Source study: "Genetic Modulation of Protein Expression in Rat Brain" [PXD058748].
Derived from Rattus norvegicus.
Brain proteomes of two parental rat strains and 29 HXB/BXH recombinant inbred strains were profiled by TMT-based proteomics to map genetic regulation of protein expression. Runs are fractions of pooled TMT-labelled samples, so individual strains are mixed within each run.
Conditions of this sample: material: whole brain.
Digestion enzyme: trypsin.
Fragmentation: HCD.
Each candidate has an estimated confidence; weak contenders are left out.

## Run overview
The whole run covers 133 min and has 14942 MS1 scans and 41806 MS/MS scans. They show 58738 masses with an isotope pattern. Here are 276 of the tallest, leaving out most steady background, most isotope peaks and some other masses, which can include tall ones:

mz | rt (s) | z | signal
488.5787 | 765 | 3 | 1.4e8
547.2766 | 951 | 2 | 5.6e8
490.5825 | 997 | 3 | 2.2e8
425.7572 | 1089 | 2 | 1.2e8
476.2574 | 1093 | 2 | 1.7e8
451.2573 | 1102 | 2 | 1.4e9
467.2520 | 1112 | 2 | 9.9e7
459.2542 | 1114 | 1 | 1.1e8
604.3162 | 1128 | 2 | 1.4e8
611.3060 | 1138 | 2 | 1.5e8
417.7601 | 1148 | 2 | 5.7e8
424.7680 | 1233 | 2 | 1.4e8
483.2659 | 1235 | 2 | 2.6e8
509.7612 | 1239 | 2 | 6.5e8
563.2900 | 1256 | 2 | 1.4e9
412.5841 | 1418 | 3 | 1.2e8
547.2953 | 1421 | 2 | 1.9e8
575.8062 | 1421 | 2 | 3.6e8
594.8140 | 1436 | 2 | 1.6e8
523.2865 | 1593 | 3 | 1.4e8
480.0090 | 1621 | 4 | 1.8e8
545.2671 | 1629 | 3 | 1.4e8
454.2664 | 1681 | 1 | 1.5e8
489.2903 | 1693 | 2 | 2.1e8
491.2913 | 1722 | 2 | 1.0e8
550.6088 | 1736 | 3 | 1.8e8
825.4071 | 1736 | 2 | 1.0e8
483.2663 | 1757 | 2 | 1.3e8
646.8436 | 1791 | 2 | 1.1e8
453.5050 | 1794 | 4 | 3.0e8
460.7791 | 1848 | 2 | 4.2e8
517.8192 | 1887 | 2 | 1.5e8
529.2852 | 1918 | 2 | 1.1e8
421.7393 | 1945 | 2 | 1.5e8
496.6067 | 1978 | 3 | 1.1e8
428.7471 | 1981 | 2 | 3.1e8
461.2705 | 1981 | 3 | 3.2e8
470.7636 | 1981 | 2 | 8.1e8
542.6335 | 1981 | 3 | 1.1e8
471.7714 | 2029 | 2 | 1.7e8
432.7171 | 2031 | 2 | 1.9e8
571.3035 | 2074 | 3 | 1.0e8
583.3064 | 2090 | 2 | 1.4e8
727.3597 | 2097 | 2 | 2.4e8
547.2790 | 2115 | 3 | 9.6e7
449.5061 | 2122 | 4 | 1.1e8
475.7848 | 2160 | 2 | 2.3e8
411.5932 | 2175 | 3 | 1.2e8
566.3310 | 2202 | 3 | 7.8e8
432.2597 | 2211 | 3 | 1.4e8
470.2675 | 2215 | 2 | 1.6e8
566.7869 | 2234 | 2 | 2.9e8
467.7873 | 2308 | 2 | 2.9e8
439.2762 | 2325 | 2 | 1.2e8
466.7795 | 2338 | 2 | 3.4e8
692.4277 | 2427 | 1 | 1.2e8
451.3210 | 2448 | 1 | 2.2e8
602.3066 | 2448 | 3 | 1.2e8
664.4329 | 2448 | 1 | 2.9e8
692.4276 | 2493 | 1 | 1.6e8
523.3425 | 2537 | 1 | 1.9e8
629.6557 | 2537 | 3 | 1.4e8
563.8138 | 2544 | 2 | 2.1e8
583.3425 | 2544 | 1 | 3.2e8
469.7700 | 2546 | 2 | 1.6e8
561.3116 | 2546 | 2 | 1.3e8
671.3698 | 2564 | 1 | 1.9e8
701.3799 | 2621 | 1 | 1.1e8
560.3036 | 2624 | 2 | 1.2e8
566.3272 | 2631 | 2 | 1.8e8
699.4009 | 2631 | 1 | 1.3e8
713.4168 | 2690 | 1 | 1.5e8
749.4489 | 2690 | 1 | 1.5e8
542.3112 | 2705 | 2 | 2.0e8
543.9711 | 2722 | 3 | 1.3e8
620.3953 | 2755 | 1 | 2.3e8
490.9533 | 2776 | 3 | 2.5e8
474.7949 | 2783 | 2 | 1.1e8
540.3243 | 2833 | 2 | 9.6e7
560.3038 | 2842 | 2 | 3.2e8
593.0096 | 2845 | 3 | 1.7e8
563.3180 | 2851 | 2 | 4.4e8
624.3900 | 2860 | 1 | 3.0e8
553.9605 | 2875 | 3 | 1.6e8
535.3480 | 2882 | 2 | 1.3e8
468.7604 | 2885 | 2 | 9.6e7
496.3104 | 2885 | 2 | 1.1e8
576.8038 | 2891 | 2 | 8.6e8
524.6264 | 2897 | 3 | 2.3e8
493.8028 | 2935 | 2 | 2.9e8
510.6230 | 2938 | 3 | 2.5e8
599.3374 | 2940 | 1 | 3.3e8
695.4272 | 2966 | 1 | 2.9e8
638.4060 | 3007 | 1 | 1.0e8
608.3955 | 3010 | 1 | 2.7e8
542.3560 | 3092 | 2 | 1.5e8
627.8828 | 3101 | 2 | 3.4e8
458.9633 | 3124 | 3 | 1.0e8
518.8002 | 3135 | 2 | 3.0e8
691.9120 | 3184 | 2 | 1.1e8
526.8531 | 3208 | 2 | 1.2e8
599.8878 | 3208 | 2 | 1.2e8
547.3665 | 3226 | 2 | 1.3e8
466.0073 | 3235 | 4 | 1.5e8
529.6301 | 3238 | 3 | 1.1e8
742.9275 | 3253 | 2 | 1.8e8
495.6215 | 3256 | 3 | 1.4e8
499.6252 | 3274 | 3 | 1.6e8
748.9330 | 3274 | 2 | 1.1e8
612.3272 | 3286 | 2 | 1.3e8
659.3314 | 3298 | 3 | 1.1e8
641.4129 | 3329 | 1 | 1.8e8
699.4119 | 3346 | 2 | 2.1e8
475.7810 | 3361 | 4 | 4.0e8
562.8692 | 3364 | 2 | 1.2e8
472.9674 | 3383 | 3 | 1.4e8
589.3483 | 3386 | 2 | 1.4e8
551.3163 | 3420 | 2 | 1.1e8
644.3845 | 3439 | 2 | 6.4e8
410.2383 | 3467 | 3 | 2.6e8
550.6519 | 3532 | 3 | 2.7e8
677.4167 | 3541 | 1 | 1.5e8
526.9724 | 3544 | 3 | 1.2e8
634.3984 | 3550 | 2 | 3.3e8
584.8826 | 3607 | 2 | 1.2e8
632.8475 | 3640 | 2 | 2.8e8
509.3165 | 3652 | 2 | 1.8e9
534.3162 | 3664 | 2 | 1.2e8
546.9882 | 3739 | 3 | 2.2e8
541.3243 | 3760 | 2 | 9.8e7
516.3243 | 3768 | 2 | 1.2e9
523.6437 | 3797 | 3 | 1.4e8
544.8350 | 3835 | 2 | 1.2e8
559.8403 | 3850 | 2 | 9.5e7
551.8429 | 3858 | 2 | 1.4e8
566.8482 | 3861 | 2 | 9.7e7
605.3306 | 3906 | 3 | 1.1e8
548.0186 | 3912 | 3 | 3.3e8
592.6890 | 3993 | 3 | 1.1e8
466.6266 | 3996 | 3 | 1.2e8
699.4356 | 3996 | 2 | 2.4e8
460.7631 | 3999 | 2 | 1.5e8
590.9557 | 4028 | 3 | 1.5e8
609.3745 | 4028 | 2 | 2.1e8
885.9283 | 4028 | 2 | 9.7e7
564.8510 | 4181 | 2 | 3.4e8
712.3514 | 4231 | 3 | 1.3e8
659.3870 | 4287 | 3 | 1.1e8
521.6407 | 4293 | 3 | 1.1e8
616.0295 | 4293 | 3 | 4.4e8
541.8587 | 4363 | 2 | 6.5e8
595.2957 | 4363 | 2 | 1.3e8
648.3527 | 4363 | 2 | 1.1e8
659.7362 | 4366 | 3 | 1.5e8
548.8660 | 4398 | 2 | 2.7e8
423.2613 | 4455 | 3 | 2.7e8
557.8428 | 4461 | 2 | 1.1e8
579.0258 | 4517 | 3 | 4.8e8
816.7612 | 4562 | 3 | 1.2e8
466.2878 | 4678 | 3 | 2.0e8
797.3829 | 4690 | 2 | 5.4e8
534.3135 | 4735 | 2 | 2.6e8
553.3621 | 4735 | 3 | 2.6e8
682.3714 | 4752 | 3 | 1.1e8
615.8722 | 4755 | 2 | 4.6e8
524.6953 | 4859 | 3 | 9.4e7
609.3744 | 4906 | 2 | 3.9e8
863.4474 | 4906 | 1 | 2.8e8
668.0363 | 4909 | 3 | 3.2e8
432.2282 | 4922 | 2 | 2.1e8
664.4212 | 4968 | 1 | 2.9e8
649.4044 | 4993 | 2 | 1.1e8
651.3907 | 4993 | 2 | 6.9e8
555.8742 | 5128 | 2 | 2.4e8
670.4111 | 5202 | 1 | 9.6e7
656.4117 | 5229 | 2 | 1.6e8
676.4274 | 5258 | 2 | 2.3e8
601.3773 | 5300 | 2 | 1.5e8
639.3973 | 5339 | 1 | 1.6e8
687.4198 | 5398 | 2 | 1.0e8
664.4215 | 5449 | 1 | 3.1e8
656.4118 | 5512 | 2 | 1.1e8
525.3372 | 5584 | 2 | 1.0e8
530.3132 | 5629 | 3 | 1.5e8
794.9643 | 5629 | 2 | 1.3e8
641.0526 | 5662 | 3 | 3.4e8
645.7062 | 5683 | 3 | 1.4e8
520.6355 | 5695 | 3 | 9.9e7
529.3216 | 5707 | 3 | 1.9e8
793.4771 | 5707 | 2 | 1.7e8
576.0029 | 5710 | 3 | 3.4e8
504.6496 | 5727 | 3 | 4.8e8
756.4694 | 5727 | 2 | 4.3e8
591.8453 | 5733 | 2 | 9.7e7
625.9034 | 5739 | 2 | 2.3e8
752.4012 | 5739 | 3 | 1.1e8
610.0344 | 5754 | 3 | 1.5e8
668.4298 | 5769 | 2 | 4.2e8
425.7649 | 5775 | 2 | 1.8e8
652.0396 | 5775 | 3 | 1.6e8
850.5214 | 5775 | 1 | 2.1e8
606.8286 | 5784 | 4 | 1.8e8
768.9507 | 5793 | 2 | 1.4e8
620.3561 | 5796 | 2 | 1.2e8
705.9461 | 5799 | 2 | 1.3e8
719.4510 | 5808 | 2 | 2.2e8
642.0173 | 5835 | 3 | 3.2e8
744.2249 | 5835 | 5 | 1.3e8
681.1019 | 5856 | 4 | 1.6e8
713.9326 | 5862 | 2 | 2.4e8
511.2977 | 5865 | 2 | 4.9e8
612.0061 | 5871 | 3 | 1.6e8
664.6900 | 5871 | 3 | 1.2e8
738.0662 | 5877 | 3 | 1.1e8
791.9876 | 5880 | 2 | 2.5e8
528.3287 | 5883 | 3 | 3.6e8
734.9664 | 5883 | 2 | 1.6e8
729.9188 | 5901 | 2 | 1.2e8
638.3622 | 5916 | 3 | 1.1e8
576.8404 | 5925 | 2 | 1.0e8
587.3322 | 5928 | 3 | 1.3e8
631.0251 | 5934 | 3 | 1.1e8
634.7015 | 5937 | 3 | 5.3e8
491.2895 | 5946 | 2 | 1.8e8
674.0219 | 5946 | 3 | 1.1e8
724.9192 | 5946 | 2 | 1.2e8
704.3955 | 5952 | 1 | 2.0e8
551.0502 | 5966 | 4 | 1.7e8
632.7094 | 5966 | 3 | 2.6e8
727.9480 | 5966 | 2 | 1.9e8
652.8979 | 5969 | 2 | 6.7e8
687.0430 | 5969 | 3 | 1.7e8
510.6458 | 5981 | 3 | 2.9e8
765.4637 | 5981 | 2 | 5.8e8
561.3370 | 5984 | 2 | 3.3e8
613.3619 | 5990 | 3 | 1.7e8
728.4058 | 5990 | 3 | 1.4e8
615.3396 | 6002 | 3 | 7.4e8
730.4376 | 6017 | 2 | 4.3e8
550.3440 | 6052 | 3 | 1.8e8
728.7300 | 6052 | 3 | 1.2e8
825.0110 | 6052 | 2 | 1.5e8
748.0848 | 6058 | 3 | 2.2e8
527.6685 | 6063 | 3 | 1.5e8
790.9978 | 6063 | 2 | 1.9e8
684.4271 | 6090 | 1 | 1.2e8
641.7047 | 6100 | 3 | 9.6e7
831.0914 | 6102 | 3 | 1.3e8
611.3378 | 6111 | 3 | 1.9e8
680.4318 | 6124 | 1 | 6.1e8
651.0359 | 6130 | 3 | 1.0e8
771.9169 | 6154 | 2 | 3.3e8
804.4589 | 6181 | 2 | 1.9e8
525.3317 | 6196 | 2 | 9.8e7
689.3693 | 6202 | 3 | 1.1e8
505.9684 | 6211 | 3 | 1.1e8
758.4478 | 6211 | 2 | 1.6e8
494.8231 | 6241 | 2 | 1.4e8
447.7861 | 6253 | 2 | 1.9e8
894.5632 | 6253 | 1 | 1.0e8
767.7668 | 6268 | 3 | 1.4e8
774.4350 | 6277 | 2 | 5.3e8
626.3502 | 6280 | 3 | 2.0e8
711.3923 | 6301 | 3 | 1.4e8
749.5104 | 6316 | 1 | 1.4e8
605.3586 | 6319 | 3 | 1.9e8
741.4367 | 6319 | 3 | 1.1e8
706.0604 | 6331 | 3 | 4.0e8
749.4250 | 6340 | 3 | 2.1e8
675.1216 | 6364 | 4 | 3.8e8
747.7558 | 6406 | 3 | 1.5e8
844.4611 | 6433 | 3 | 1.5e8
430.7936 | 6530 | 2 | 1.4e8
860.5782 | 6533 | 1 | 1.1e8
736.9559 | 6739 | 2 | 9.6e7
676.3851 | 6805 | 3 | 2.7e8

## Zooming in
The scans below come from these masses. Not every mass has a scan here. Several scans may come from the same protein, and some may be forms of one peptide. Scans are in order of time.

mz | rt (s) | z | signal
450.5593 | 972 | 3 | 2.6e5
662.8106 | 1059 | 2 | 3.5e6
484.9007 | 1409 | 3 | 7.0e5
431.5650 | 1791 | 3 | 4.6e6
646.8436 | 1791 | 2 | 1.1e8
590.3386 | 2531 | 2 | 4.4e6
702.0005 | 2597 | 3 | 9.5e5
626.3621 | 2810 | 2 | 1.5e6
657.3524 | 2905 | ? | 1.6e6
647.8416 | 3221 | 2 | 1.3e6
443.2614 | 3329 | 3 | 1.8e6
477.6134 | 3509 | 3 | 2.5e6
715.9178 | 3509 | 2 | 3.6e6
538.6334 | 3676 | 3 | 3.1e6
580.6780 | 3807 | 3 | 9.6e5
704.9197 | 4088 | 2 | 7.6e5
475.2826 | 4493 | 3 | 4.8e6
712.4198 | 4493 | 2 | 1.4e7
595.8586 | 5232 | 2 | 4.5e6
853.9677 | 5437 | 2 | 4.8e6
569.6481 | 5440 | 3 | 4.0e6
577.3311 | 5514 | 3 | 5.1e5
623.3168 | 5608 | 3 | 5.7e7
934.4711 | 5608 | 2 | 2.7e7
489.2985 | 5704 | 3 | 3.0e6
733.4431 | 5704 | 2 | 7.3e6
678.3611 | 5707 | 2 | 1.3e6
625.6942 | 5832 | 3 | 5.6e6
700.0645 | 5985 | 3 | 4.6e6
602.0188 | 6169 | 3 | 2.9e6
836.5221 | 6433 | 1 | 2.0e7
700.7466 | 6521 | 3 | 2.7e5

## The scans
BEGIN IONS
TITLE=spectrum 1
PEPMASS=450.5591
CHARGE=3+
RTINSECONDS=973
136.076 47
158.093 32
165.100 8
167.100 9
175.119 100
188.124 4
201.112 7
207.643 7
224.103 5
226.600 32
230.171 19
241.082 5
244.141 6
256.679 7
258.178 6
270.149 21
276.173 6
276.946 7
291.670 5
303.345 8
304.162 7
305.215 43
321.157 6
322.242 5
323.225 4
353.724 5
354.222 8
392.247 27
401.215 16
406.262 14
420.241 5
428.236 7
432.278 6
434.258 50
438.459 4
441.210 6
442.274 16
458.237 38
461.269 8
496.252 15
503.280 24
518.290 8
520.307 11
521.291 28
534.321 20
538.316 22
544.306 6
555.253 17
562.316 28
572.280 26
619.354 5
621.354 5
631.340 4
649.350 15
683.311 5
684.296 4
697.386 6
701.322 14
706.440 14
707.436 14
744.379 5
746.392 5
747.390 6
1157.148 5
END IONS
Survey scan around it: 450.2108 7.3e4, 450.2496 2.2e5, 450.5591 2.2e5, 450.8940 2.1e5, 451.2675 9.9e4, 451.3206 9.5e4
Assignment: [TMTpro]-ESQENGPER - very strong, 99%
Protein: 17S U2 SnRNP complex component HTATSF1 (Htatsf1, A6KSQ2)
Fragment annotation: 158.093 -> y1-NH3, 175.119 -> y1, 201.112 -> y3^2+, 304.162 -> y2, 305.215 -> tag ion, 401.215 -> y3, 406.262 -> a1, 434.258 -> b1, 441.210 -> y4-NH3, 458.237 -> y4, 503.280 -> b2-H2O, 521.291 -> b2, 555.253 -> y5-NH3, 572.280 -> y5, 621.354 -> a3, 631.340 -> b3-H2O, 649.350 -> b3, 683.311 -> y6-H2O, 684.296 -> y6-NH3, 701.322 -> y6

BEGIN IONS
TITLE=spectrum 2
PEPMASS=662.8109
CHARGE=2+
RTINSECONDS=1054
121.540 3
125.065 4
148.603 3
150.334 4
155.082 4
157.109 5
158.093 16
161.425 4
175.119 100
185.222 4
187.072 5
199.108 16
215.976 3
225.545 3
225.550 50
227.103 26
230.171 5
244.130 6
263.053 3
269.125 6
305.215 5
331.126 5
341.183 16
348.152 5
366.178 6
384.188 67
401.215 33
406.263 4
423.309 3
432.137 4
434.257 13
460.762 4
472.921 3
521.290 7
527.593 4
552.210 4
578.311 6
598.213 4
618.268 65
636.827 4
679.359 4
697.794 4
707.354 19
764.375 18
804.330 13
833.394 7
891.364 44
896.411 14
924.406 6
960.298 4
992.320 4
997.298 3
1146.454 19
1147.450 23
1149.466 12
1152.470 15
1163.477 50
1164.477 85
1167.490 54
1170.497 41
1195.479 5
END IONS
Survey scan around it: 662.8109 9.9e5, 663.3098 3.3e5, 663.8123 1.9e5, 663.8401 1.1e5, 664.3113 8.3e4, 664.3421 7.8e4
Assignment: [TMTpro]-ESGEGC[Carbamidomethyl]PER - very strong, 99%
Protein: 17S U2 SnRNP complex component HTATSF1 (Htatsf1, A6KSQ2)
Fragment annotation: 157.109 -> y1-H2O, 158.093 -> y1-NH3, 175.119 -> y1, 187.072 -> internal GE, 199.108 -> internal PE-CO, 227.103 -> internal PE, 305.215 -> tag ion, 331.126 -> internal SGEG, 384.188 -> y3-NH3, 401.215 -> y3, 406.263 -> a1, 434.257 -> b1, 521.290 -> b2, 578.311 -> b3, 618.268 -> y5, 679.359 -> a4, 707.354 -> b4, 764.375 -> b5, 804.330 -> y7, 891.364 -> y8, 896.411 -> a6, 924.406 -> b6

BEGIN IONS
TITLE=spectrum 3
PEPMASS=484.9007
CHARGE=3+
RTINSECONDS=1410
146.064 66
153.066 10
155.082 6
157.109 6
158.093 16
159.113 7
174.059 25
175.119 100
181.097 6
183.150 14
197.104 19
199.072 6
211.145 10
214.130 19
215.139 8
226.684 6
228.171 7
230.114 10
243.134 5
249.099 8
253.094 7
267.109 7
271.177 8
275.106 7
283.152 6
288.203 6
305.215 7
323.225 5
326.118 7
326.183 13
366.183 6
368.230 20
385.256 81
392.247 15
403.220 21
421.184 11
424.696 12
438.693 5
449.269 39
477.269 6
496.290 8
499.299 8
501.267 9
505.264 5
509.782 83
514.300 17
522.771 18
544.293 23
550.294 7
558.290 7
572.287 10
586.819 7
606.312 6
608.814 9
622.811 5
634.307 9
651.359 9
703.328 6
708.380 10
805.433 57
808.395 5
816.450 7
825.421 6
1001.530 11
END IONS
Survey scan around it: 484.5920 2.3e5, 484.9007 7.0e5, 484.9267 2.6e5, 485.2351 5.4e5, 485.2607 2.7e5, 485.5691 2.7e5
Assignment: [Acetyl]-MM[Oxidation]NGRPGHEPLR - moderate, 70%; else [Acetyl]-M[Oxidation]MNGRPGHEPLR - very weak, 30%
Same sequence; the site is what is uncertain.
Protein: NADH dehydrogenase [ubiquinone] 1 subunit C2 (Ndufc2, A6I691)
Fragment annotation for the first candidate: 146.064 -> a1, 155.082 -> internal PG, 157.109 -> y1-H2O, 158.093 -> y1-NH3, 174.059 -> b1, 175.119 -> y1, 183.150 -> internal PL-CO, 211.145 -> internal PL, 214.130 -> internal GR, 249.099 -> internal HE-H2O, 267.109 -> internal HE, 271.177 -> y2-NH3, 288.203 -> y2, 326.183 -> y5^2+, 368.230 -> y3-NH3, 385.256 -> y3, 403.220 -> y7^2+, 421.184 -> internal PGHE, 496.290 -> y4-H2O, 501.267 -> y9-NH3^2+, 509.782 -> y9^2+, 514.300 -> y4, 558.290 -> y10-NH3^2+, 651.359 -> y5, 708.380 -> y6, 805.433 -> y7, 1001.530 -> y9-NH3

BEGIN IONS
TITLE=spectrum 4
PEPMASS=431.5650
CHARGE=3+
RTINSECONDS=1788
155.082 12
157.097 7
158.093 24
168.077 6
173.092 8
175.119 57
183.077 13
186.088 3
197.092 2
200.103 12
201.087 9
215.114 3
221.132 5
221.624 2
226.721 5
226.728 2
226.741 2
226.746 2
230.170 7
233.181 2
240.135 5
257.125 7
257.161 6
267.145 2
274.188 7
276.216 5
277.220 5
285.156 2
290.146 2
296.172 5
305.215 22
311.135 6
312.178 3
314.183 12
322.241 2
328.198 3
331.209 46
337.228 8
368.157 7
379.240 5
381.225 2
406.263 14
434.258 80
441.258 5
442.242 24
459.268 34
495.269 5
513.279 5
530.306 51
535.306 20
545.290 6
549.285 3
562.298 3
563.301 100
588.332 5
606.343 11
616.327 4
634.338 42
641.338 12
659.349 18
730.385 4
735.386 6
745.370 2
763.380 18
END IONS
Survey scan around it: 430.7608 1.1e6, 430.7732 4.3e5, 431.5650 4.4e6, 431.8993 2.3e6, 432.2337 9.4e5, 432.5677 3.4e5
Assignment: [TMTpro]-EEAEAQGVR - very strong, 99%
Protein: Hepatoma-derived growth factor (Hdgf, Q8VHK7)
Fragment annotation: 157.097 -> internal GV, 158.093 -> y1-NH3, 173.092 -> internal EA-CO, 175.119 -> y1, 183.077 -> internal EA-H2O, 186.088 -> internal QG, 200.103 -> internal AQ, 201.087 -> internal EA, 221.624 -> y4-NH3^2+, 257.125 -> internal AQG, 257.161 -> y2-NH3, 274.188 -> y2, 285.156 -> internal QGV, 305.215 -> tag ion, 314.183 -> y3-NH3, 331.209 -> y3, 406.263 -> a1, 434.258 -> b1, 441.258 -> y4-H2O, 442.242 -> y4-NH3, 459.268 -> y4, 513.279 -> y5-NH3, 530.306 -> y5, 535.306 -> a2, 545.290 -> b2-H2O, 563.301 -> b2, 606.343 -> a3, 616.327 -> b3-H2O, 634.338 -> b3, 641.338 -> y6-H2O, 659.349 -> y6, 730.385 -> y7, 735.386 -> a4, 745.370 -> b4-H2O, 763.380 -> b4

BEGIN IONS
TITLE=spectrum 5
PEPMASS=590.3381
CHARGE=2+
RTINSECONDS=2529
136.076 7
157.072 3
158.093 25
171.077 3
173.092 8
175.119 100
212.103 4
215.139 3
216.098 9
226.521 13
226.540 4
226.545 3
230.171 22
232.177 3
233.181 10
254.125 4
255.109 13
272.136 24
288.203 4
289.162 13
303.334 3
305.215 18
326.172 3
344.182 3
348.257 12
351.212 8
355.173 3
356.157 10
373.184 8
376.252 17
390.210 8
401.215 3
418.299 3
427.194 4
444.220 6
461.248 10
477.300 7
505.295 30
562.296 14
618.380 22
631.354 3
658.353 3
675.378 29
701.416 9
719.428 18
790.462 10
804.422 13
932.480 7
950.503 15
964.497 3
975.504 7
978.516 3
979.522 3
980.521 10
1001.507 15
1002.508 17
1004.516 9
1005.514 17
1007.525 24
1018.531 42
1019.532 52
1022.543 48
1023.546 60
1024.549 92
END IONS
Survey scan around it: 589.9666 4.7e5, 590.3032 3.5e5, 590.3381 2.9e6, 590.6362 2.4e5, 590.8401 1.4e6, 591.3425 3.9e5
Assignment: [TMTpro]-AELTATNR - very strong, 99%
Protein: Kazrin (Kazn, Q5FWS6)
Fragment annotation: 158.093 -> y1-NH3, 175.119 -> y1, 272.136 -> y2-NH3, 289.162 -> y2, 305.215 -> tag ion, 326.172 -> internal ELT-H2O, 344.182 -> internal ELT, 348.257 -> a1, 373.184 -> y3-NH3, 376.252 -> b1, 390.210 -> y3, 444.220 -> y4-NH3, 461.248 -> y4, 477.300 -> a2, 505.295 -> b2, 562.296 -> y5, 618.380 -> b3, 658.353 -> y6-NH3, 675.378 -> y6, 701.416 -> b4-H2O, 719.428 -> b4, 790.462 -> b5, 804.422 -> y7

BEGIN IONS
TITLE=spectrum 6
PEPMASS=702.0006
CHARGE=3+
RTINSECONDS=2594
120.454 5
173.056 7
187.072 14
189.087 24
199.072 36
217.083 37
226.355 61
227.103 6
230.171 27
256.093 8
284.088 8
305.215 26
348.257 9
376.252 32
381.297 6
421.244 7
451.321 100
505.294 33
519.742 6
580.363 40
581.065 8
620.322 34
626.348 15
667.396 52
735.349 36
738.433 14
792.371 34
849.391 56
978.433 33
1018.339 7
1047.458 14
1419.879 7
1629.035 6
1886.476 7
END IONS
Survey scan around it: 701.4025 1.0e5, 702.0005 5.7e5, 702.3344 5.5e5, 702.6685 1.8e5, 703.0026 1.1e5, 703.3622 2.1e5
Assignment: [TMTpro]-AEDDGGESEGDASEK[TMTpro] - very strong, 99%
Protein: 17S U2 SnRNP complex component HTATSF1 (Htatsf1, A6KSQ2)
Fragment annotation: 173.056 -> internal DG, 187.072 -> internal GE, 189.087 -> internal ES-CO, 199.072 -> internal ES-H2O, 217.083 -> internal ES, 305.215 -> tag ion, 348.257 -> a1, 376.252 -> b1, 451.321 -> y1, 505.294 -> b2, 580.363 -> y2, 620.322 -> b3, 667.396 -> y3, 735.349 -> b4, 738.433 -> y4, 792.371 -> b5, 849.391 -> b6, 978.433 -> b7, 1047.458 -> b8-H2O

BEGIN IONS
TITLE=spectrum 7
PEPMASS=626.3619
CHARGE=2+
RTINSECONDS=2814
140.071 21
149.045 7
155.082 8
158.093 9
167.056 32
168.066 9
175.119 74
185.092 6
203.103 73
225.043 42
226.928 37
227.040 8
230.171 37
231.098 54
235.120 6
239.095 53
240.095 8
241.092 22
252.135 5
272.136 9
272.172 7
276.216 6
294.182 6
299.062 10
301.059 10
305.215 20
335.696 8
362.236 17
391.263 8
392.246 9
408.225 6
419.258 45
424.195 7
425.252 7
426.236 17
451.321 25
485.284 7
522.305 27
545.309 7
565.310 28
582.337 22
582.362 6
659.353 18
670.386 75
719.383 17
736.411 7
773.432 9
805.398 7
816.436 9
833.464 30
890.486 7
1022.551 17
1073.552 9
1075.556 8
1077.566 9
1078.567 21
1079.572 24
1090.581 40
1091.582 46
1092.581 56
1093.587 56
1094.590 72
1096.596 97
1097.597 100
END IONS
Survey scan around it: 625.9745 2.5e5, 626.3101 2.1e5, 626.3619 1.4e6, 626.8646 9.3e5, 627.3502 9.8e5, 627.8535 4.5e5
Assignment: [TMTpro]-GGPPGPPVNR - very strong, 99%
Protein: Eukaryotic translation initiation factor 4 gamma 1 (Eif4g1, D3ZU13)
Fragment annotation: 158.093 -> y1-NH3, 175.119 -> y1, 252.135 -> internal GPP, 272.136 -> y2-NH3, 294.182 -> internal PPV, 305.215 -> tag ion, 362.236 -> b1, 391.263 -> a2, 408.225 -> internal PPVN, 419.258 -> b2, 485.284 -> y4, 545.309 -> internal PPGPPV, 565.310 -> y5-NH3, 582.337 -> y5, 670.386 -> b5, 719.383 -> y7-NH3, 736.411 -> y7, 816.436 -> y8-NH3, 833.464 -> y8, 890.486 -> y9

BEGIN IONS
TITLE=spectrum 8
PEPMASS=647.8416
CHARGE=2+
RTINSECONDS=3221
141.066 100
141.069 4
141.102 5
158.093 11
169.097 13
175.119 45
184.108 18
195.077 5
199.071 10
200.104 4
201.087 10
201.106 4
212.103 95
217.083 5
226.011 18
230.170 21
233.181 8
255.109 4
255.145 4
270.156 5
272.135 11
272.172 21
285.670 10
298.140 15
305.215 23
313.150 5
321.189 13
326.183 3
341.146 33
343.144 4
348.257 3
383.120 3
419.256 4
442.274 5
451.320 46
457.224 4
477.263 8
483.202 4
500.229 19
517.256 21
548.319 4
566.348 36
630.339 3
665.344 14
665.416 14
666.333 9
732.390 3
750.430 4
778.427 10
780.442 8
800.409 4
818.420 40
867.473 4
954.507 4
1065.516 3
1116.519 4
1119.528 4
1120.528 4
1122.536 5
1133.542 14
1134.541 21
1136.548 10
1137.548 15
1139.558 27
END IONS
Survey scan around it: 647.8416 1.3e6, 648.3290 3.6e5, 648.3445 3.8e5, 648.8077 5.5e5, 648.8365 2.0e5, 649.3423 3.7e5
Assignment: [TMTpro]-GDSTLPMNR - weak, 60%
Protein: Glutamate receptor ionotropic, NMDA 2A (Grin2a, Q00959), if the peptide is right
Fragment annotation: 158.093 -> y1-NH3, 175.119 -> y1, 272.135 -> y2-NH3, 305.215 -> tag ion, 343.144 -> internal PMN, 477.263 -> b2, 500.229 -> y4-NH3, 517.256 -> y4, 630.339 -> y5, 665.344 -> b4, 750.430 -> a5, 778.427 -> b5, 800.409 -> y7-H2O, 818.420 -> y7

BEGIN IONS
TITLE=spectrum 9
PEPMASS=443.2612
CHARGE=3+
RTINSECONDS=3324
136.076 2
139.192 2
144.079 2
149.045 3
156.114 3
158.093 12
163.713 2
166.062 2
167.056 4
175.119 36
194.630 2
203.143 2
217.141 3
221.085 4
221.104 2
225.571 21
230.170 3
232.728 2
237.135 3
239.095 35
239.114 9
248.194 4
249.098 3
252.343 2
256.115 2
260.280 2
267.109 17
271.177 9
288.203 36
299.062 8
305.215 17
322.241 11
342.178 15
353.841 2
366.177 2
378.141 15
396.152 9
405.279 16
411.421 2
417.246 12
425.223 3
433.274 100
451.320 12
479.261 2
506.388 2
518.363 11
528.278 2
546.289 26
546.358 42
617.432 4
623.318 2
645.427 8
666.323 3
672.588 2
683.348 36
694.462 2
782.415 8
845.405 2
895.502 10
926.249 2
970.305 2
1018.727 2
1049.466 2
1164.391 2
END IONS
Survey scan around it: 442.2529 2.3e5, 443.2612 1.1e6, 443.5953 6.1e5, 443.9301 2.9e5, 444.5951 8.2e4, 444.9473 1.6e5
Assignment: [TMTpro]-QLVHEELR - very strong, 99%
Protein: Serine/threonine-protein kinase MRCK beta (Cdc42bpb, Q7TT49)
Fragment annotation: 158.093 -> y1-NH3, 175.119 -> y1, 237.135 -> internal VH, 239.114 -> internal HE-CO, 249.098 -> internal HE-H2O, 267.109 -> internal HE, 271.177 -> y2-NH3, 288.203 -> y2, 305.215 -> tag ion, 342.178 -> y5^2+, 366.177 -> internal VHE, 378.141 -> internal HEE-H2O, 396.152 -> internal HEE, 405.279 -> a1, 417.246 -> y3, 433.274 -> b1, 479.261 -> internal LVHE, 518.363 -> a2, 528.278 -> y4-H2O, 546.289 -> y4, 546.358 -> b2, 617.432 -> a3, 645.427 -> b3, 666.323 -> y5-NH3, 683.348 -> y5, 782.415 -> y6, 895.502 -> y7

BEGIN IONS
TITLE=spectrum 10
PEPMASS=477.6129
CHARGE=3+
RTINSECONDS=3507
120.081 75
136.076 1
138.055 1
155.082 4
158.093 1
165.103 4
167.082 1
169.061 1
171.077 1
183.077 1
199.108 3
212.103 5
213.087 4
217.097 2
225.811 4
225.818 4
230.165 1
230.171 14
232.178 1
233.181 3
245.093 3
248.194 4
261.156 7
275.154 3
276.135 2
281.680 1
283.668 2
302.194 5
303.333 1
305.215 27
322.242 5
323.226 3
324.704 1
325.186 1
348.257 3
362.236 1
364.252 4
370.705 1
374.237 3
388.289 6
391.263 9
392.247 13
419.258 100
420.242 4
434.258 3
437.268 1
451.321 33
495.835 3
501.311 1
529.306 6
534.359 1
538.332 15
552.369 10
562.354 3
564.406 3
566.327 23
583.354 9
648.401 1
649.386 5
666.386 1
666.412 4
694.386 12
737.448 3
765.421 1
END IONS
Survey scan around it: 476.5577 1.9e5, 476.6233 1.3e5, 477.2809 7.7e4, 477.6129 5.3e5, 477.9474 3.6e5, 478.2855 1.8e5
Assignment: [TMTpro]-NFQANTK[TMTpro] - very strong, 99%
Protein: DnaJ homolog subfamily C member 8 (Dnajc8, Q642C0)
Fragment annotation: 120.081 -> Imm-F, 276.135 -> internal FQ, 305.215 -> tag ion, 324.704 -> y3-H2O^2+, 391.263 -> a1, 419.258 -> b1, 451.321 -> y1, 534.359 -> y2-H2O, 538.332 -> a2, 552.369 -> y2, 566.327 -> b2, 648.401 -> y3-H2O, 649.386 -> y3-NH3, 666.386 -> a3, 666.412 -> y3, 694.386 -> b3, 737.448 -> y4, 765.421 -> b4

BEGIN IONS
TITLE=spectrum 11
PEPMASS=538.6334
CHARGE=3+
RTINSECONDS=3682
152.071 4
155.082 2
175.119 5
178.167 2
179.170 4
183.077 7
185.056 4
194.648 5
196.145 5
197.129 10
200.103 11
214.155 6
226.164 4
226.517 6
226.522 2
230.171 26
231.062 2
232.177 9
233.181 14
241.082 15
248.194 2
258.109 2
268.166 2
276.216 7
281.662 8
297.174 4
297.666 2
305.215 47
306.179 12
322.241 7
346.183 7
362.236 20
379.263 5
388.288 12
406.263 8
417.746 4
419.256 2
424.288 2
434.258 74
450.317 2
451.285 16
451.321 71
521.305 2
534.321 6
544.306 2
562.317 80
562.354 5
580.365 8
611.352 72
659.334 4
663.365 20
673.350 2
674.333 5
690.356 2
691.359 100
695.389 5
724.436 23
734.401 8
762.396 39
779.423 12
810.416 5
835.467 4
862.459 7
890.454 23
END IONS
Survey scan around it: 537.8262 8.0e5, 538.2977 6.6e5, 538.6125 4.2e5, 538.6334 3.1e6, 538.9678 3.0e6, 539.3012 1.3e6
Assignment: [TMTpro]-EQEAQIC[Carbamidomethyl]K[TMTpro] - very strong, 99%
Protein: Gap junction protein (Gjc3, F1LPT0)
Fragment annotation: 200.103 -> internal AQ, 226.164 -> y1^2+, 258.109 -> internal QE, 297.666 -> y2-NH3^2+, 305.215 -> tag ion, 306.179 -> y2^2+, 406.263 -> a1, 434.258 -> b1, 451.321 -> y1, 534.321 -> a2, 544.306 -> b2-H2O, 562.317 -> b2, 611.352 -> y2, 663.365 -> a3, 673.350 -> b3-H2O, 674.333 -> b3-NH3, 691.359 -> b3, 724.436 -> y3, 734.401 -> a4, 762.396 -> b4, 835.467 -> y4-NH3, 862.459 -> a5, 890.454 -> b5

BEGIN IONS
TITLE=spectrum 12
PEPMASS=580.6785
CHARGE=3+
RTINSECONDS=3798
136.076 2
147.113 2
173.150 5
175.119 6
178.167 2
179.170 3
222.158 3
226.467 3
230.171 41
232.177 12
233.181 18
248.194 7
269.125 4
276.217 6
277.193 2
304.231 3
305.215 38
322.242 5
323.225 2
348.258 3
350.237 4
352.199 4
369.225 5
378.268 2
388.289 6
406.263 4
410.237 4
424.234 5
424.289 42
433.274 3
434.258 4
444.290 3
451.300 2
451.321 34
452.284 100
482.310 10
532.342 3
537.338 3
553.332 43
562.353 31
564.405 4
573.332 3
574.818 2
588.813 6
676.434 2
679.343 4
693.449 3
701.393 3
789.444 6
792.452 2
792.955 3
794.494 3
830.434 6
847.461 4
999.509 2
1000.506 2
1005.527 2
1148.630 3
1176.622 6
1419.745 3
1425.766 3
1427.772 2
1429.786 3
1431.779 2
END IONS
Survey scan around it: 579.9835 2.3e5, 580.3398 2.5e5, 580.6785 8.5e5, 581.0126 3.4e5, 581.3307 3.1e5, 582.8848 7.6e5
Assignment: [TMTpro]-REQEVTELK[TMTpro] - very strong, 99%
Protein: Myosin heavy chain 14 (Myh14, A0A8I6A9A3)
Fragment annotation: 305.215 -> tag ion, 424.234 -> b4^2+, 451.321 -> y1, 564.405 -> y2, 573.332 -> b2-NH3, 588.813 -> b7^2+, 693.449 -> y3, 701.393 -> b3-NH3, 794.494 -> y4, 830.434 -> b4-NH3, 847.461 -> b4, 1148.630 -> a7, 1176.622 -> b7

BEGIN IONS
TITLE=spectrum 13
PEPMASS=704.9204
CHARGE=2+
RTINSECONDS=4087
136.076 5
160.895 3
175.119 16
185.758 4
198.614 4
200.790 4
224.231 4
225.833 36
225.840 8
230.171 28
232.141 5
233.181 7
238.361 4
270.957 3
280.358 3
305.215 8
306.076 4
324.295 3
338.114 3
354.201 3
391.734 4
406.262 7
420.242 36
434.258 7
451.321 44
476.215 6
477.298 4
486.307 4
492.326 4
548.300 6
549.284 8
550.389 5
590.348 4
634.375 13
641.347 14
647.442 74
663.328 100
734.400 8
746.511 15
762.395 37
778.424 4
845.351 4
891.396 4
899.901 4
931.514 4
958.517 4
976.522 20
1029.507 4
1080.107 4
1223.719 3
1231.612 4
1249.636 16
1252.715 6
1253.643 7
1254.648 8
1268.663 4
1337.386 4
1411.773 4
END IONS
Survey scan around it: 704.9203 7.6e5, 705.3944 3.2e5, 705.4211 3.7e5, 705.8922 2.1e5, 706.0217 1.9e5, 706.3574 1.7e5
Assignment: [TMTpro]-DQDVPVK[TMTpro] - very strong, 98%
Protein: FAT atypical cadherin 1 (Fat1, A0A8I6AQL3)
Fragment annotation: 305.215 -> tag ion, 420.242 -> b1, 451.321 -> y1, 548.300 -> b2, 550.389 -> y2, 647.442 -> y3, 663.328 -> b3, 734.400 -> a4, 746.511 -> y4, 762.395 -> b4, 958.517 -> b6

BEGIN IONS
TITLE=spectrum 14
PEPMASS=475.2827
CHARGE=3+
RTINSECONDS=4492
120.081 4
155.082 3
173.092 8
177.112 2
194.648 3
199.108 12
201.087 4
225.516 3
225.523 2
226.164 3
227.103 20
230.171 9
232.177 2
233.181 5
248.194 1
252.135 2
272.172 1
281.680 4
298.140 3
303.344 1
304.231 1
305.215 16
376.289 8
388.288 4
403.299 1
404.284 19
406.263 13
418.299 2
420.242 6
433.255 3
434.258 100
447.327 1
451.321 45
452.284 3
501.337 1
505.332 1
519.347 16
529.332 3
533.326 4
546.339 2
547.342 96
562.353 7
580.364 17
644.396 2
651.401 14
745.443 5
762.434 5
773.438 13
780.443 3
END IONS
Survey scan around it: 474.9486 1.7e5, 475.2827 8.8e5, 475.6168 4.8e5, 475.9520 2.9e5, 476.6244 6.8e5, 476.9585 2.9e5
Assignment: [TMTpro]-ELPEAEK[TMTpro] - very strong, 98%
Protein: Transcription factor A, mitochondrial (Tfam, Q91ZW1)
Fragment annotation: 173.092 -> internal EA-CO, 199.108 -> internal PE-CO, 201.087 -> internal EA, 226.164 -> y1^2+, 227.103 -> internal PE, 281.680 -> y2-H2O^2+, 298.140 -> internal PEA, 305.215 -> tag ion, 406.263 -> a1, 434.258 -> b1, 451.321 -> y1, 519.347 -> a2, 529.332 -> b2-H2O, 547.342 -> b2, 562.353 -> y2-H2O, 580.364 -> y2, 644.396 -> b3, 651.401 -> y3, 745.443 -> a4, 762.434 -> y4-H2O, 773.438 -> b4, 780.443 -> y4

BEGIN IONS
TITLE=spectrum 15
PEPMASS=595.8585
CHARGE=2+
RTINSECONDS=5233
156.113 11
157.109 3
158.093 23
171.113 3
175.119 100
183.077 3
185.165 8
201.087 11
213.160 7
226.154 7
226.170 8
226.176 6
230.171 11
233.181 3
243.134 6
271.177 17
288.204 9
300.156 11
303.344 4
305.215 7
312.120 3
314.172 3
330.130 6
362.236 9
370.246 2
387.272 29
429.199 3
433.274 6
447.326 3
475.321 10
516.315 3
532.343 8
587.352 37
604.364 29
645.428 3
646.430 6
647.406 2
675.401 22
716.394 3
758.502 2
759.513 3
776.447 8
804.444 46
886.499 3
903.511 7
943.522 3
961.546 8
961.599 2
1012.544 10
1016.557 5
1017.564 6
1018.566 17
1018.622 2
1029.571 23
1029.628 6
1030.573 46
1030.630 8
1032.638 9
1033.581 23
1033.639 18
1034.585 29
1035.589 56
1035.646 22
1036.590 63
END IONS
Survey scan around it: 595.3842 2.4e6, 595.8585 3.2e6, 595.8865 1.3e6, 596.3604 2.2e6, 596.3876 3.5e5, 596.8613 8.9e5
Assignment: [TMTpro]-GLEAEVLR - very strong, 99%
Protein: Myosin heavy chain 14 (Myh14, A0A8I6A9A3)
Fragment annotation: 157.109 -> y1-H2O, 158.093 -> y1-NH3, 175.119 -> y1, 183.077 -> internal EA-H2O, 185.165 -> internal VL-CO, 201.087 -> internal EA, 213.160 -> internal VL, 243.134 -> internal LE, 271.177 -> y2-NH3, 288.204 -> y2, 300.156 -> internal AEV, 305.215 -> tag ion, 312.120 -> internal EAE-H2O, 314.172 -> internal LEA, 330.130 -> internal EAE, 362.236 -> b1, 370.246 -> y3-NH3, 387.272 -> y3, 429.199 -> internal EAEV, 447.326 -> a2, 475.321 -> b2, 516.315 -> y4, 587.352 -> y5, 604.364 -> b3, 647.406 -> a4, 675.401 -> b4, 716.394 -> y6, 776.447 -> a5, 804.444 -> b5, 903.511 -> b6

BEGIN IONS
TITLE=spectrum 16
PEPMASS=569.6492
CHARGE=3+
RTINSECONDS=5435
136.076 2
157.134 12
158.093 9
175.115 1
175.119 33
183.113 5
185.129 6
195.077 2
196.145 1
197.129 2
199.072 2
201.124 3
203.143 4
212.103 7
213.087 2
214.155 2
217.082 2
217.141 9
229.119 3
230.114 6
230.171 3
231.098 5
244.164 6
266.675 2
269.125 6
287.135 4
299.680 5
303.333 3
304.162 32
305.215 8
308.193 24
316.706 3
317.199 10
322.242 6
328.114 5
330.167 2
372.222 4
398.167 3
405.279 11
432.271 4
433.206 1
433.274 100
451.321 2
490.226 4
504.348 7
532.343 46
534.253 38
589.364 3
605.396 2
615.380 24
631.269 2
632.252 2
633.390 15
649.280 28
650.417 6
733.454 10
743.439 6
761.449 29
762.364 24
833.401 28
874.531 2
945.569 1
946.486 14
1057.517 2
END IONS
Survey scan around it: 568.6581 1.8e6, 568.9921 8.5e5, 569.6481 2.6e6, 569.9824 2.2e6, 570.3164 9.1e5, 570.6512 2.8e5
Assignment: [TMTpro]-QVTQLAIDTEER - very strong, 99%
Protein: Eukaryotic translation initiation factor 4 gamma 1 (Eif4g1, D3ZU13)
Fragment annotation: 157.134 -> internal LA-CO, 158.093 -> y1-NH3, 175.119 -> y1, 183.113 -> internal VT-H2O, 185.129 -> internal LA, 199.072 -> internal DT-H2O, 201.124 -> internal VT, 212.103 -> internal TQ-H2O, 213.087 -> internal TE-H2O, 217.082 -> internal DT, 229.119 -> internal ID, 230.114 -> internal TQ, 231.098 -> internal TE, 287.135 -> y2-NH3, 304.162 -> y2, 305.215 -> tag ion, 330.167 -> internal IDT, 405.279 -> a1, 433.206 -> y3, 433.274 -> b1, 504.348 -> a2, 532.343 -> b2, 534.253 -> y4, 605.396 -> a3, 615.380 -> b3-H2O, 631.269 -> y5-H2O, 632.252 -> y5-NH3, 633.390 -> b3, 649.280 -> y5, 733.454 -> a4, 743.439 -> b4-H2O, 761.449 -> b4, 762.364 -> y6, 833.401 -> y7, 874.531 -> b5, 945.569 -> b6, 946.486 -> y8, 1057.517 -> y9-NH3

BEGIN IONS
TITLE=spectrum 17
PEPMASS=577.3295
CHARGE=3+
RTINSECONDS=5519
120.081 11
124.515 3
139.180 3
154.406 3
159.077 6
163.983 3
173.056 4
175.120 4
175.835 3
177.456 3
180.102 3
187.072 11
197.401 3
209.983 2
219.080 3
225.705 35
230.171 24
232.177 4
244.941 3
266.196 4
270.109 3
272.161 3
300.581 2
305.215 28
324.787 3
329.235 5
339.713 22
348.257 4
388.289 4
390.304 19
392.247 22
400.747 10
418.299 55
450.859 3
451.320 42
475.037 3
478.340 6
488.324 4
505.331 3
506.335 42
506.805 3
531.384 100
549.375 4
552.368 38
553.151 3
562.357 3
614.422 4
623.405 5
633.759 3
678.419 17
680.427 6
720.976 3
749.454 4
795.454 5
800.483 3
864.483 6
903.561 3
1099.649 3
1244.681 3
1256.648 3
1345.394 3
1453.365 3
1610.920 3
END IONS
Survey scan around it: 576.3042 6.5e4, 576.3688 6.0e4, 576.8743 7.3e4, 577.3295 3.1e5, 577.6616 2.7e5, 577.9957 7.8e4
Assignment: [TMTpro]-ILM[Oxidation]ADADGATK[TMTpro] - very strong, 99%
Protein: Dolichyl-phosphate beta-glucosyltransferase (Alg5, A6JVD5)
Fragment annotation: 159.077 -> internal AD-CO, 173.056 -> internal DG, 187.072 -> internal AD, 219.080 -> internal M[Oxidation]A, 305.215 -> tag ion, 390.304 -> a1, 418.299 -> b1, 451.320 -> y1, 531.384 -> b2, 552.368 -> y2, 614.422 -> b3-CH4SO, 623.405 -> y3, 678.419 -> b3, 680.427 -> y4, 749.454 -> b4, 795.454 -> y5, 800.483 -> b5-CH4SO, 864.483 -> b5

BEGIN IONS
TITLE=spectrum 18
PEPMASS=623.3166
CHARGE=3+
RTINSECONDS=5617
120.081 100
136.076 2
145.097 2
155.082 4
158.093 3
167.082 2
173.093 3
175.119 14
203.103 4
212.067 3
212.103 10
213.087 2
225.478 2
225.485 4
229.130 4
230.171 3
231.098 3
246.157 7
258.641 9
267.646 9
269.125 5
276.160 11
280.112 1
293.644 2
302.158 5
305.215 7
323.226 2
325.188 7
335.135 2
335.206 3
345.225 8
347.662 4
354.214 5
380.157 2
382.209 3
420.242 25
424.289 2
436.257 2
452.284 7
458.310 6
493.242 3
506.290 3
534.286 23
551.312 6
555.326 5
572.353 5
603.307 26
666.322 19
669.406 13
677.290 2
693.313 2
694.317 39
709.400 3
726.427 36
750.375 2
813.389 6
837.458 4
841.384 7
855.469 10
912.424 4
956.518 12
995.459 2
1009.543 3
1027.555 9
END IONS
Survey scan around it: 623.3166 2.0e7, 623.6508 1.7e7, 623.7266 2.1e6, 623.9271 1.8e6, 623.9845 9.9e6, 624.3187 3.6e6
Assignment: [TMTpro]-DNC[Carbamidomethyl]FATEGPNLVAR - very strong, 99%
Protein: Albumin (Alb, P02770)
Fragment annotation: 120.081 -> Imm-F, 145.097 -> internal AT-CO, 155.082 -> internal GP, 158.093 -> y1-NH3, 173.093 -> internal AT, 175.119 -> y1, 203.103 -> internal TE-CO, 212.103 -> internal PN, 213.087 -> internal TE-H2O, 229.130 -> y2-NH3, 231.098 -> internal TE, 246.157 -> y2, 269.125 -> internal GPN, 305.215 -> tag ion, 325.188 -> internal PNL, 335.206 -> y6^2+, 345.225 -> y3, 382.209 -> internal GPNL, 420.242 -> b1, 458.310 -> y4, 506.290 -> a2, 534.286 -> b2, 555.326 -> y5-NH3, 572.353 -> y5, 666.322 -> a3, 669.406 -> y6, 677.290 -> b3-NH3, 694.317 -> b3, 709.400 -> y7-NH3, 726.427 -> y7, 813.389 -> a4, 837.458 -> y8-H2O, 841.384 -> b4, 855.469 -> y8, 912.424 -> b5, 956.518 -> y9, 995.459 -> b6-H2O, 1009.543 -> y10-H2O, 1027.555 -> y10

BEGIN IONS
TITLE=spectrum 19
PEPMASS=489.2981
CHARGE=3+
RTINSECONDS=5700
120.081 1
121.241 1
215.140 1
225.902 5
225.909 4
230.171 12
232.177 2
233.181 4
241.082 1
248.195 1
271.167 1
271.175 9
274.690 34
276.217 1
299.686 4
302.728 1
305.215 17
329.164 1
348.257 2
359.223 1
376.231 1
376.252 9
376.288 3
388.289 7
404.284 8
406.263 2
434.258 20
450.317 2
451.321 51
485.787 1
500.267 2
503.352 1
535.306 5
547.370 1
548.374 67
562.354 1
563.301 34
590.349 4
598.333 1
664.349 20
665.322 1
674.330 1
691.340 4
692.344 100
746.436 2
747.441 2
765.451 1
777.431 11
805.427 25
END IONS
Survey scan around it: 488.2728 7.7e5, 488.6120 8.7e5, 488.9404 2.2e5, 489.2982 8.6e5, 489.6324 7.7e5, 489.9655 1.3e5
Assignment: [TMTpro]-EEELLPK[TMTpro] - strong, 95%
Protein: Retinol dehydrogenase 14 (Rdh14, A6HAN7)
Fragment annotation: 274.690 -> y2^2+, 305.215 -> tag ion, 406.263 -> a1, 434.258 -> b1, 451.321 -> y1, 535.306 -> a2, 548.374 -> y2, 563.301 -> b2, 664.349 -> a3, 674.330 -> b3-H2O, 692.344 -> b3, 777.431 -> a4, 805.427 -> b4

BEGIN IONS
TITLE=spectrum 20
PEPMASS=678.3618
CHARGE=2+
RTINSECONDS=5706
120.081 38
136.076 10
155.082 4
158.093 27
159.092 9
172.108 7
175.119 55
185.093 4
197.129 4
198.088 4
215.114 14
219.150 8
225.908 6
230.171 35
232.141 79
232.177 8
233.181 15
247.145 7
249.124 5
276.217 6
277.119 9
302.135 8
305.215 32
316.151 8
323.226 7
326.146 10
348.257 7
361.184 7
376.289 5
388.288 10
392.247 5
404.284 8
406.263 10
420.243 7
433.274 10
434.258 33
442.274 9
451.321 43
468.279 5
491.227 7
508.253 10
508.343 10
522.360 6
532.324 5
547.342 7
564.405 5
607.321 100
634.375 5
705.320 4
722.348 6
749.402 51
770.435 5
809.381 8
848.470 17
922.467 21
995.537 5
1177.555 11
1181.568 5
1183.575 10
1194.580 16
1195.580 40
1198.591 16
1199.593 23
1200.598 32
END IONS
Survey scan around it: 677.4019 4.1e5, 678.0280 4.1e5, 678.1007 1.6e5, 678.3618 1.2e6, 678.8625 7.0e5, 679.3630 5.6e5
Assignment: [TMTpro]-EISDVFEGR - very strong, 99%
Protein: Alpha-catulin (Ctnnal1, D4A739)
Fragment annotation: 120.081 -> Imm-F, 158.093 -> y1-NH3, 175.119 -> y1, 215.114 -> y2-NH3, 219.150 -> internal VF-CO, 232.141 -> y2, 247.145 -> internal VF, 249.124 -> internal FE-CO, 277.119 -> internal FE, 302.135 -> internal SDV, 305.215 -> tag ion, 316.151 -> internal ISD, 361.184 -> y3, 406.263 -> a1, 434.258 -> b1, 491.227 -> y4-NH3, 508.253 -> y4, 547.342 -> b2, 607.321 -> y5, 634.375 -> b3, 705.320 -> y6-NH3, 722.348 -> y6, 749.402 -> b4, 809.381 -> y7, 848.470 -> b5, 922.467 -> y8, 995.537 -> b6

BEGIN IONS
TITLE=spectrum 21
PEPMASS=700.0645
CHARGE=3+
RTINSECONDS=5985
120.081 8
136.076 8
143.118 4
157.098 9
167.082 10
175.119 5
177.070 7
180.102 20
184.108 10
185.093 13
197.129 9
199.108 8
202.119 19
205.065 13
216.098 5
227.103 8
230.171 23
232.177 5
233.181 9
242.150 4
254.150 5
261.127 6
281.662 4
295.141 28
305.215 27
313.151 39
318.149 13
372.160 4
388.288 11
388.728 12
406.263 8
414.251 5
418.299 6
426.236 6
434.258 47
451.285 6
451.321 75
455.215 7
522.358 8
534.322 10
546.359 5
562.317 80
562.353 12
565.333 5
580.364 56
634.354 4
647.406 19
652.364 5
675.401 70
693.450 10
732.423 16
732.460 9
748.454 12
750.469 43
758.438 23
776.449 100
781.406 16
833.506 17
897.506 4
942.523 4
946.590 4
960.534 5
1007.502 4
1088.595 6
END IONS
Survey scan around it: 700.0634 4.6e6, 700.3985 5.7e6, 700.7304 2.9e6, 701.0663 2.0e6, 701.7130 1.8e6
Assignment: [TMTpro]-EQLTPSQLM[Oxidation]GLEK[TMTpro] - very strong, 99%
Protein: Transcription factor A, mitochondrial (Tfam, Q91ZW1)
Fragment annotation: 157.098 -> internal PS-CO, 167.082 -> internal PS-H2O, 177.070 -> internal M[Oxidation]G-CO, 185.093 -> internal PS, 199.108 -> internal TP, 205.065 -> internal M[Oxidation]G, 216.098 -> internal SQ, 242.150 -> internal QL, 261.127 -> internal LM[Oxidation], 295.141 -> internal PSQ-H2O, 305.215 -> tag ion, 313.151 -> internal PSQ, 318.149 -> internal LM[Oxidation]G, 406.263 -> a1, 426.236 -> internal PSQL, 434.258 -> b1, 451.321 -> y1, 534.322 -> a2, 562.317 -> b2, 562.353 -> y2-H2O, 580.364 -> y2, 647.406 -> a3, 675.401 -> b3, 693.450 -> y3, 732.460 -> y4-H2O, 748.454 -> a4, 750.469 -> y4, 758.438 -> b4-H2O, 776.449 -> b4, 833.506 -> y5-CH4SO, 897.506 -> y5, 942.523 -> b6-H2O, 946.590 -> y6-CH4SO, 960.534 -> b6, 1088.595 -> b7

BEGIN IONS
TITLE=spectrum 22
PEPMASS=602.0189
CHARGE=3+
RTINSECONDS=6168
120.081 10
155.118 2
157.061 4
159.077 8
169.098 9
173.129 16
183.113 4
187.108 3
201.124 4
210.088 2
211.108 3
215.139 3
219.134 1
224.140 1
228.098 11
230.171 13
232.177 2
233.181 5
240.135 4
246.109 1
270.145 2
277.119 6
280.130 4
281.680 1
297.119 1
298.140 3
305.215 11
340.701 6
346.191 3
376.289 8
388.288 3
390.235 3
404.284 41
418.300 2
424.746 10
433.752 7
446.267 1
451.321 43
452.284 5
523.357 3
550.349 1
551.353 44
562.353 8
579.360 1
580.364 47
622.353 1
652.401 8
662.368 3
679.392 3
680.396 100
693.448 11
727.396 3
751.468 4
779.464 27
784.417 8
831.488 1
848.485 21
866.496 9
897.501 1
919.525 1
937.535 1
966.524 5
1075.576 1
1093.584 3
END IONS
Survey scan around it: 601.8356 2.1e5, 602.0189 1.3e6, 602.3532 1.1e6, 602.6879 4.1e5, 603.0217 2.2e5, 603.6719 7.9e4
Assignment: [TMTpro]-VFEVSASSLEK[TMTpro] - very strong, 99%
Protein: Leucine--tRNA ligase, cytoplasmic (Lars1, Q5PPJ6)
Fragment annotation: 120.081 -> Imm-F, 159.077 -> internal SA, 169.098 -> internal VS-H2O, 173.129 -> internal SL-CO, 183.113 -> internal SL-H2O, 187.108 -> internal VS, 201.124 -> internal SL, 228.098 -> internal SAS-H2O, 246.109 -> internal SAS, 277.119 -> internal FE, 281.680 -> y2-H2O^2+, 305.215 -> tag ion, 376.289 -> a1, 404.284 -> b1, 451.321 -> y1, 523.357 -> a2, 551.353 -> b2, 562.353 -> y2-H2O, 580.364 -> y2, 652.401 -> a3, 680.396 -> b3, 693.448 -> y3, 751.468 -> a4, 779.464 -> b4, 848.485 -> b5-H2O, 866.496 -> b5, 919.525 -> b6-H2O, 937.535 -> b6, 1093.584 -> b8-H2O

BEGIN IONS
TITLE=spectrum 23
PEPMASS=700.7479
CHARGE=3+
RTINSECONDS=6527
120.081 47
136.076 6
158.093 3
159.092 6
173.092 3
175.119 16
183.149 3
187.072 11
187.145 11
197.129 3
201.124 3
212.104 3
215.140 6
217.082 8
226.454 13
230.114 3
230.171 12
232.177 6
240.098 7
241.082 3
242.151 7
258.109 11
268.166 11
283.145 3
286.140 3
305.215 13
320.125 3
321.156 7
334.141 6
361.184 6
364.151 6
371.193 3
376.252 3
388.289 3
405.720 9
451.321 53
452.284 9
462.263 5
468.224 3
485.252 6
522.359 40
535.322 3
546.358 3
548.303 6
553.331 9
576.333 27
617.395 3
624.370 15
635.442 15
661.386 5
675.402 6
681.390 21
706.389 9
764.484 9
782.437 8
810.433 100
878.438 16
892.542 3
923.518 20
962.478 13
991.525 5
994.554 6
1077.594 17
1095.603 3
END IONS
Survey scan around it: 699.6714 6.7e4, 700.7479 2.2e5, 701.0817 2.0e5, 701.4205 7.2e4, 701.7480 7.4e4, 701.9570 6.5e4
Assignment: [TMTpro]-FTAGEIATIQELAK[TMTpro] - very strong, 99%
Protein: Intraflagellar transport associated protein (Iftap, A0ABK0L9T8)
Fragment annotation: 120.081 -> Imm-F, 173.092 -> internal TA, 187.072 -> internal GE, 187.145 -> internal TI-CO, 197.129 -> internal TI-H2O, 212.104 -> internal TAG-H2O, 215.140 -> internal TI, 230.114 -> internal TAG, 240.098 -> internal QE-H2O, 242.151 -> internal IQ, 258.109 -> internal QE, 305.215 -> tag ion, 371.193 -> internal IQE, 451.321 -> y1, 452.284 -> b1, 522.359 -> y2, 535.322 -> b2-H2O, 553.331 -> b2, 624.370 -> b3, 635.442 -> y3, 681.390 -> b4, 764.484 -> y4, 782.437 -> a5, 810.433 -> b5, 892.542 -> y5, 923.518 -> b6, 994.554 -> b7, 1077.594 -> b8-H2O, 1095.603 -> b8

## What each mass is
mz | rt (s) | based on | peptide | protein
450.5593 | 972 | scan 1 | [TMTpro]-ESQENGPER | Htatsf1
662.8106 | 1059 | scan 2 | [TMTpro]-ESGEGC[Carbamidomethyl]PER | Htatsf1
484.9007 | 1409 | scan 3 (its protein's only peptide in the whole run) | [Acetyl]-MM[Oxidation]NGRPGHEPLR (site uncertain) | Ndufc2 (rests on one peptide)
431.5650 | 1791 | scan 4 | [TMTpro]-EEAEAQGVR | Hdgf
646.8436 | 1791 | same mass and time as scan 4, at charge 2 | [TMTpro]-EEAEAQGVR | Hdgf
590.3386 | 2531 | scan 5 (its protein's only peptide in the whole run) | [TMTpro]-AELTATNR | Kazn (rests on one peptide)
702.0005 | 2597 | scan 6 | [TMTpro]-AEDDGGESEGDASEK[TMTpro] | Htatsf1
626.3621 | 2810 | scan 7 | [TMTpro]-GGPPGPPVNR | Eif4g1
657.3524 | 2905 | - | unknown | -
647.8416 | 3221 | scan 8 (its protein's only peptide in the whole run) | [TMTpro]-GDSTLPMNR (uncertain) | Grin2a, if the peptide is right (rests on one peptide)
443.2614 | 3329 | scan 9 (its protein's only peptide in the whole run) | [TMTpro]-QLVHEELR | Cdc42bpb (rests on one peptide)
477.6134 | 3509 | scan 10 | [TMTpro]-NFQANTK[TMTpro] | Dnajc8
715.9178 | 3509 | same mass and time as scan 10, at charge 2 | [TMTpro]-NFQANTK[TMTpro] | Dnajc8
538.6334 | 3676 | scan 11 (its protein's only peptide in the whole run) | [TMTpro]-EQEAQIC[Carbamidomethyl]K[TMTpro] | Gjc3 (rests on one peptide)
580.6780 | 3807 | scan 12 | [TMTpro]-REQEVTELK[TMTpro] | Myh14
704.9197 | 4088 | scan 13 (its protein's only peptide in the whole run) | [TMTpro]-DQDVPVK[TMTpro] | Fat1 (rests on one peptide)
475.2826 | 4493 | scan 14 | [TMTpro]-ELPEAEK[TMTpro] | Tfam
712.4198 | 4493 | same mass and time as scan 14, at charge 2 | [TMTpro]-ELPEAEK[TMTpro] | Tfam
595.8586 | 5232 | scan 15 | [TMTpro]-GLEAEVLR | Myh14
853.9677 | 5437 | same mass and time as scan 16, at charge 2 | [TMTpro]-QVTQLAIDTEER | Eif4g1
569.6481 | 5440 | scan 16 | [TMTpro]-QVTQLAIDTEER | Eif4g1
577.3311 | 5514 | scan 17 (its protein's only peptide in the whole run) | [TMTpro]-ILM[Oxidation]ADADGATK[TMTpro] | Alg5 (rests on one peptide)
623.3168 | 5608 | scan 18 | [TMTpro]-DNC[Carbamidomethyl]FATEGPNLVAR | Alb
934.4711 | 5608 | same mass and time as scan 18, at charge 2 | [TMTpro]-DNC[Carbamidomethyl]FATEGPNLVAR | Alb
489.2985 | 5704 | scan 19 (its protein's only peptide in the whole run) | [TMTpro]-EEELLPK[TMTpro] | Rdh14 (rests on one peptide)
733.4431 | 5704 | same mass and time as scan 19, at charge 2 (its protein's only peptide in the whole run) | [TMTpro]-EEELLPK[TMTpro] | Rdh14 (rests on one peptide)
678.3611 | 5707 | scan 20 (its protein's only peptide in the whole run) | [TMTpro]-EISDVFEGR | Ctnnal1 (rests on one peptide)
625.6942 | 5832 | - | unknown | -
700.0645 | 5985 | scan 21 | [TMTpro]-EQLTPSQLM[Oxidation]GLEK[TMTpro] | Tfam
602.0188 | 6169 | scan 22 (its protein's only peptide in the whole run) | [TMTpro]-VFEVSASSLEK[TMTpro] | Lars1 (rests on one peptide)
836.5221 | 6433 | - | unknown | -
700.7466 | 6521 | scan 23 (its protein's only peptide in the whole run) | [TMTpro]-FTAGEIATIQELAK[TMTpro] | Iftap (rests on one peptide)

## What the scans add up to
- Scans 1, 2 and 6: 3 peptides of 17S U2 SnRNP complex component HTATSF1 (Htatsf1, A6KSQ2). These scans cover residues 434-448, 490-498 and 510-518 of its 776 residues.
- Scans 7 and 16: 2 peptides of Eukaryotic translation initiation factor 4 gamma 1 (Eif4g1, D3ZU13). These scans cover residues 785-796 and 1036-1045 of its 1599 residues.
- Scans 12 and 15: 2 peptides of Myosin heavy chain 14 (Myh14, A0A8I6A9A3). These scans cover residues 1234-1242 and 1746-1753 of its 2041 residues.
- Scans 14 and 21: 2 peptides of Transcription factor A, mitochondrial (Tfam, Q91ZW1). These scans cover residues 89-95 and 118-130 of its 244 residues.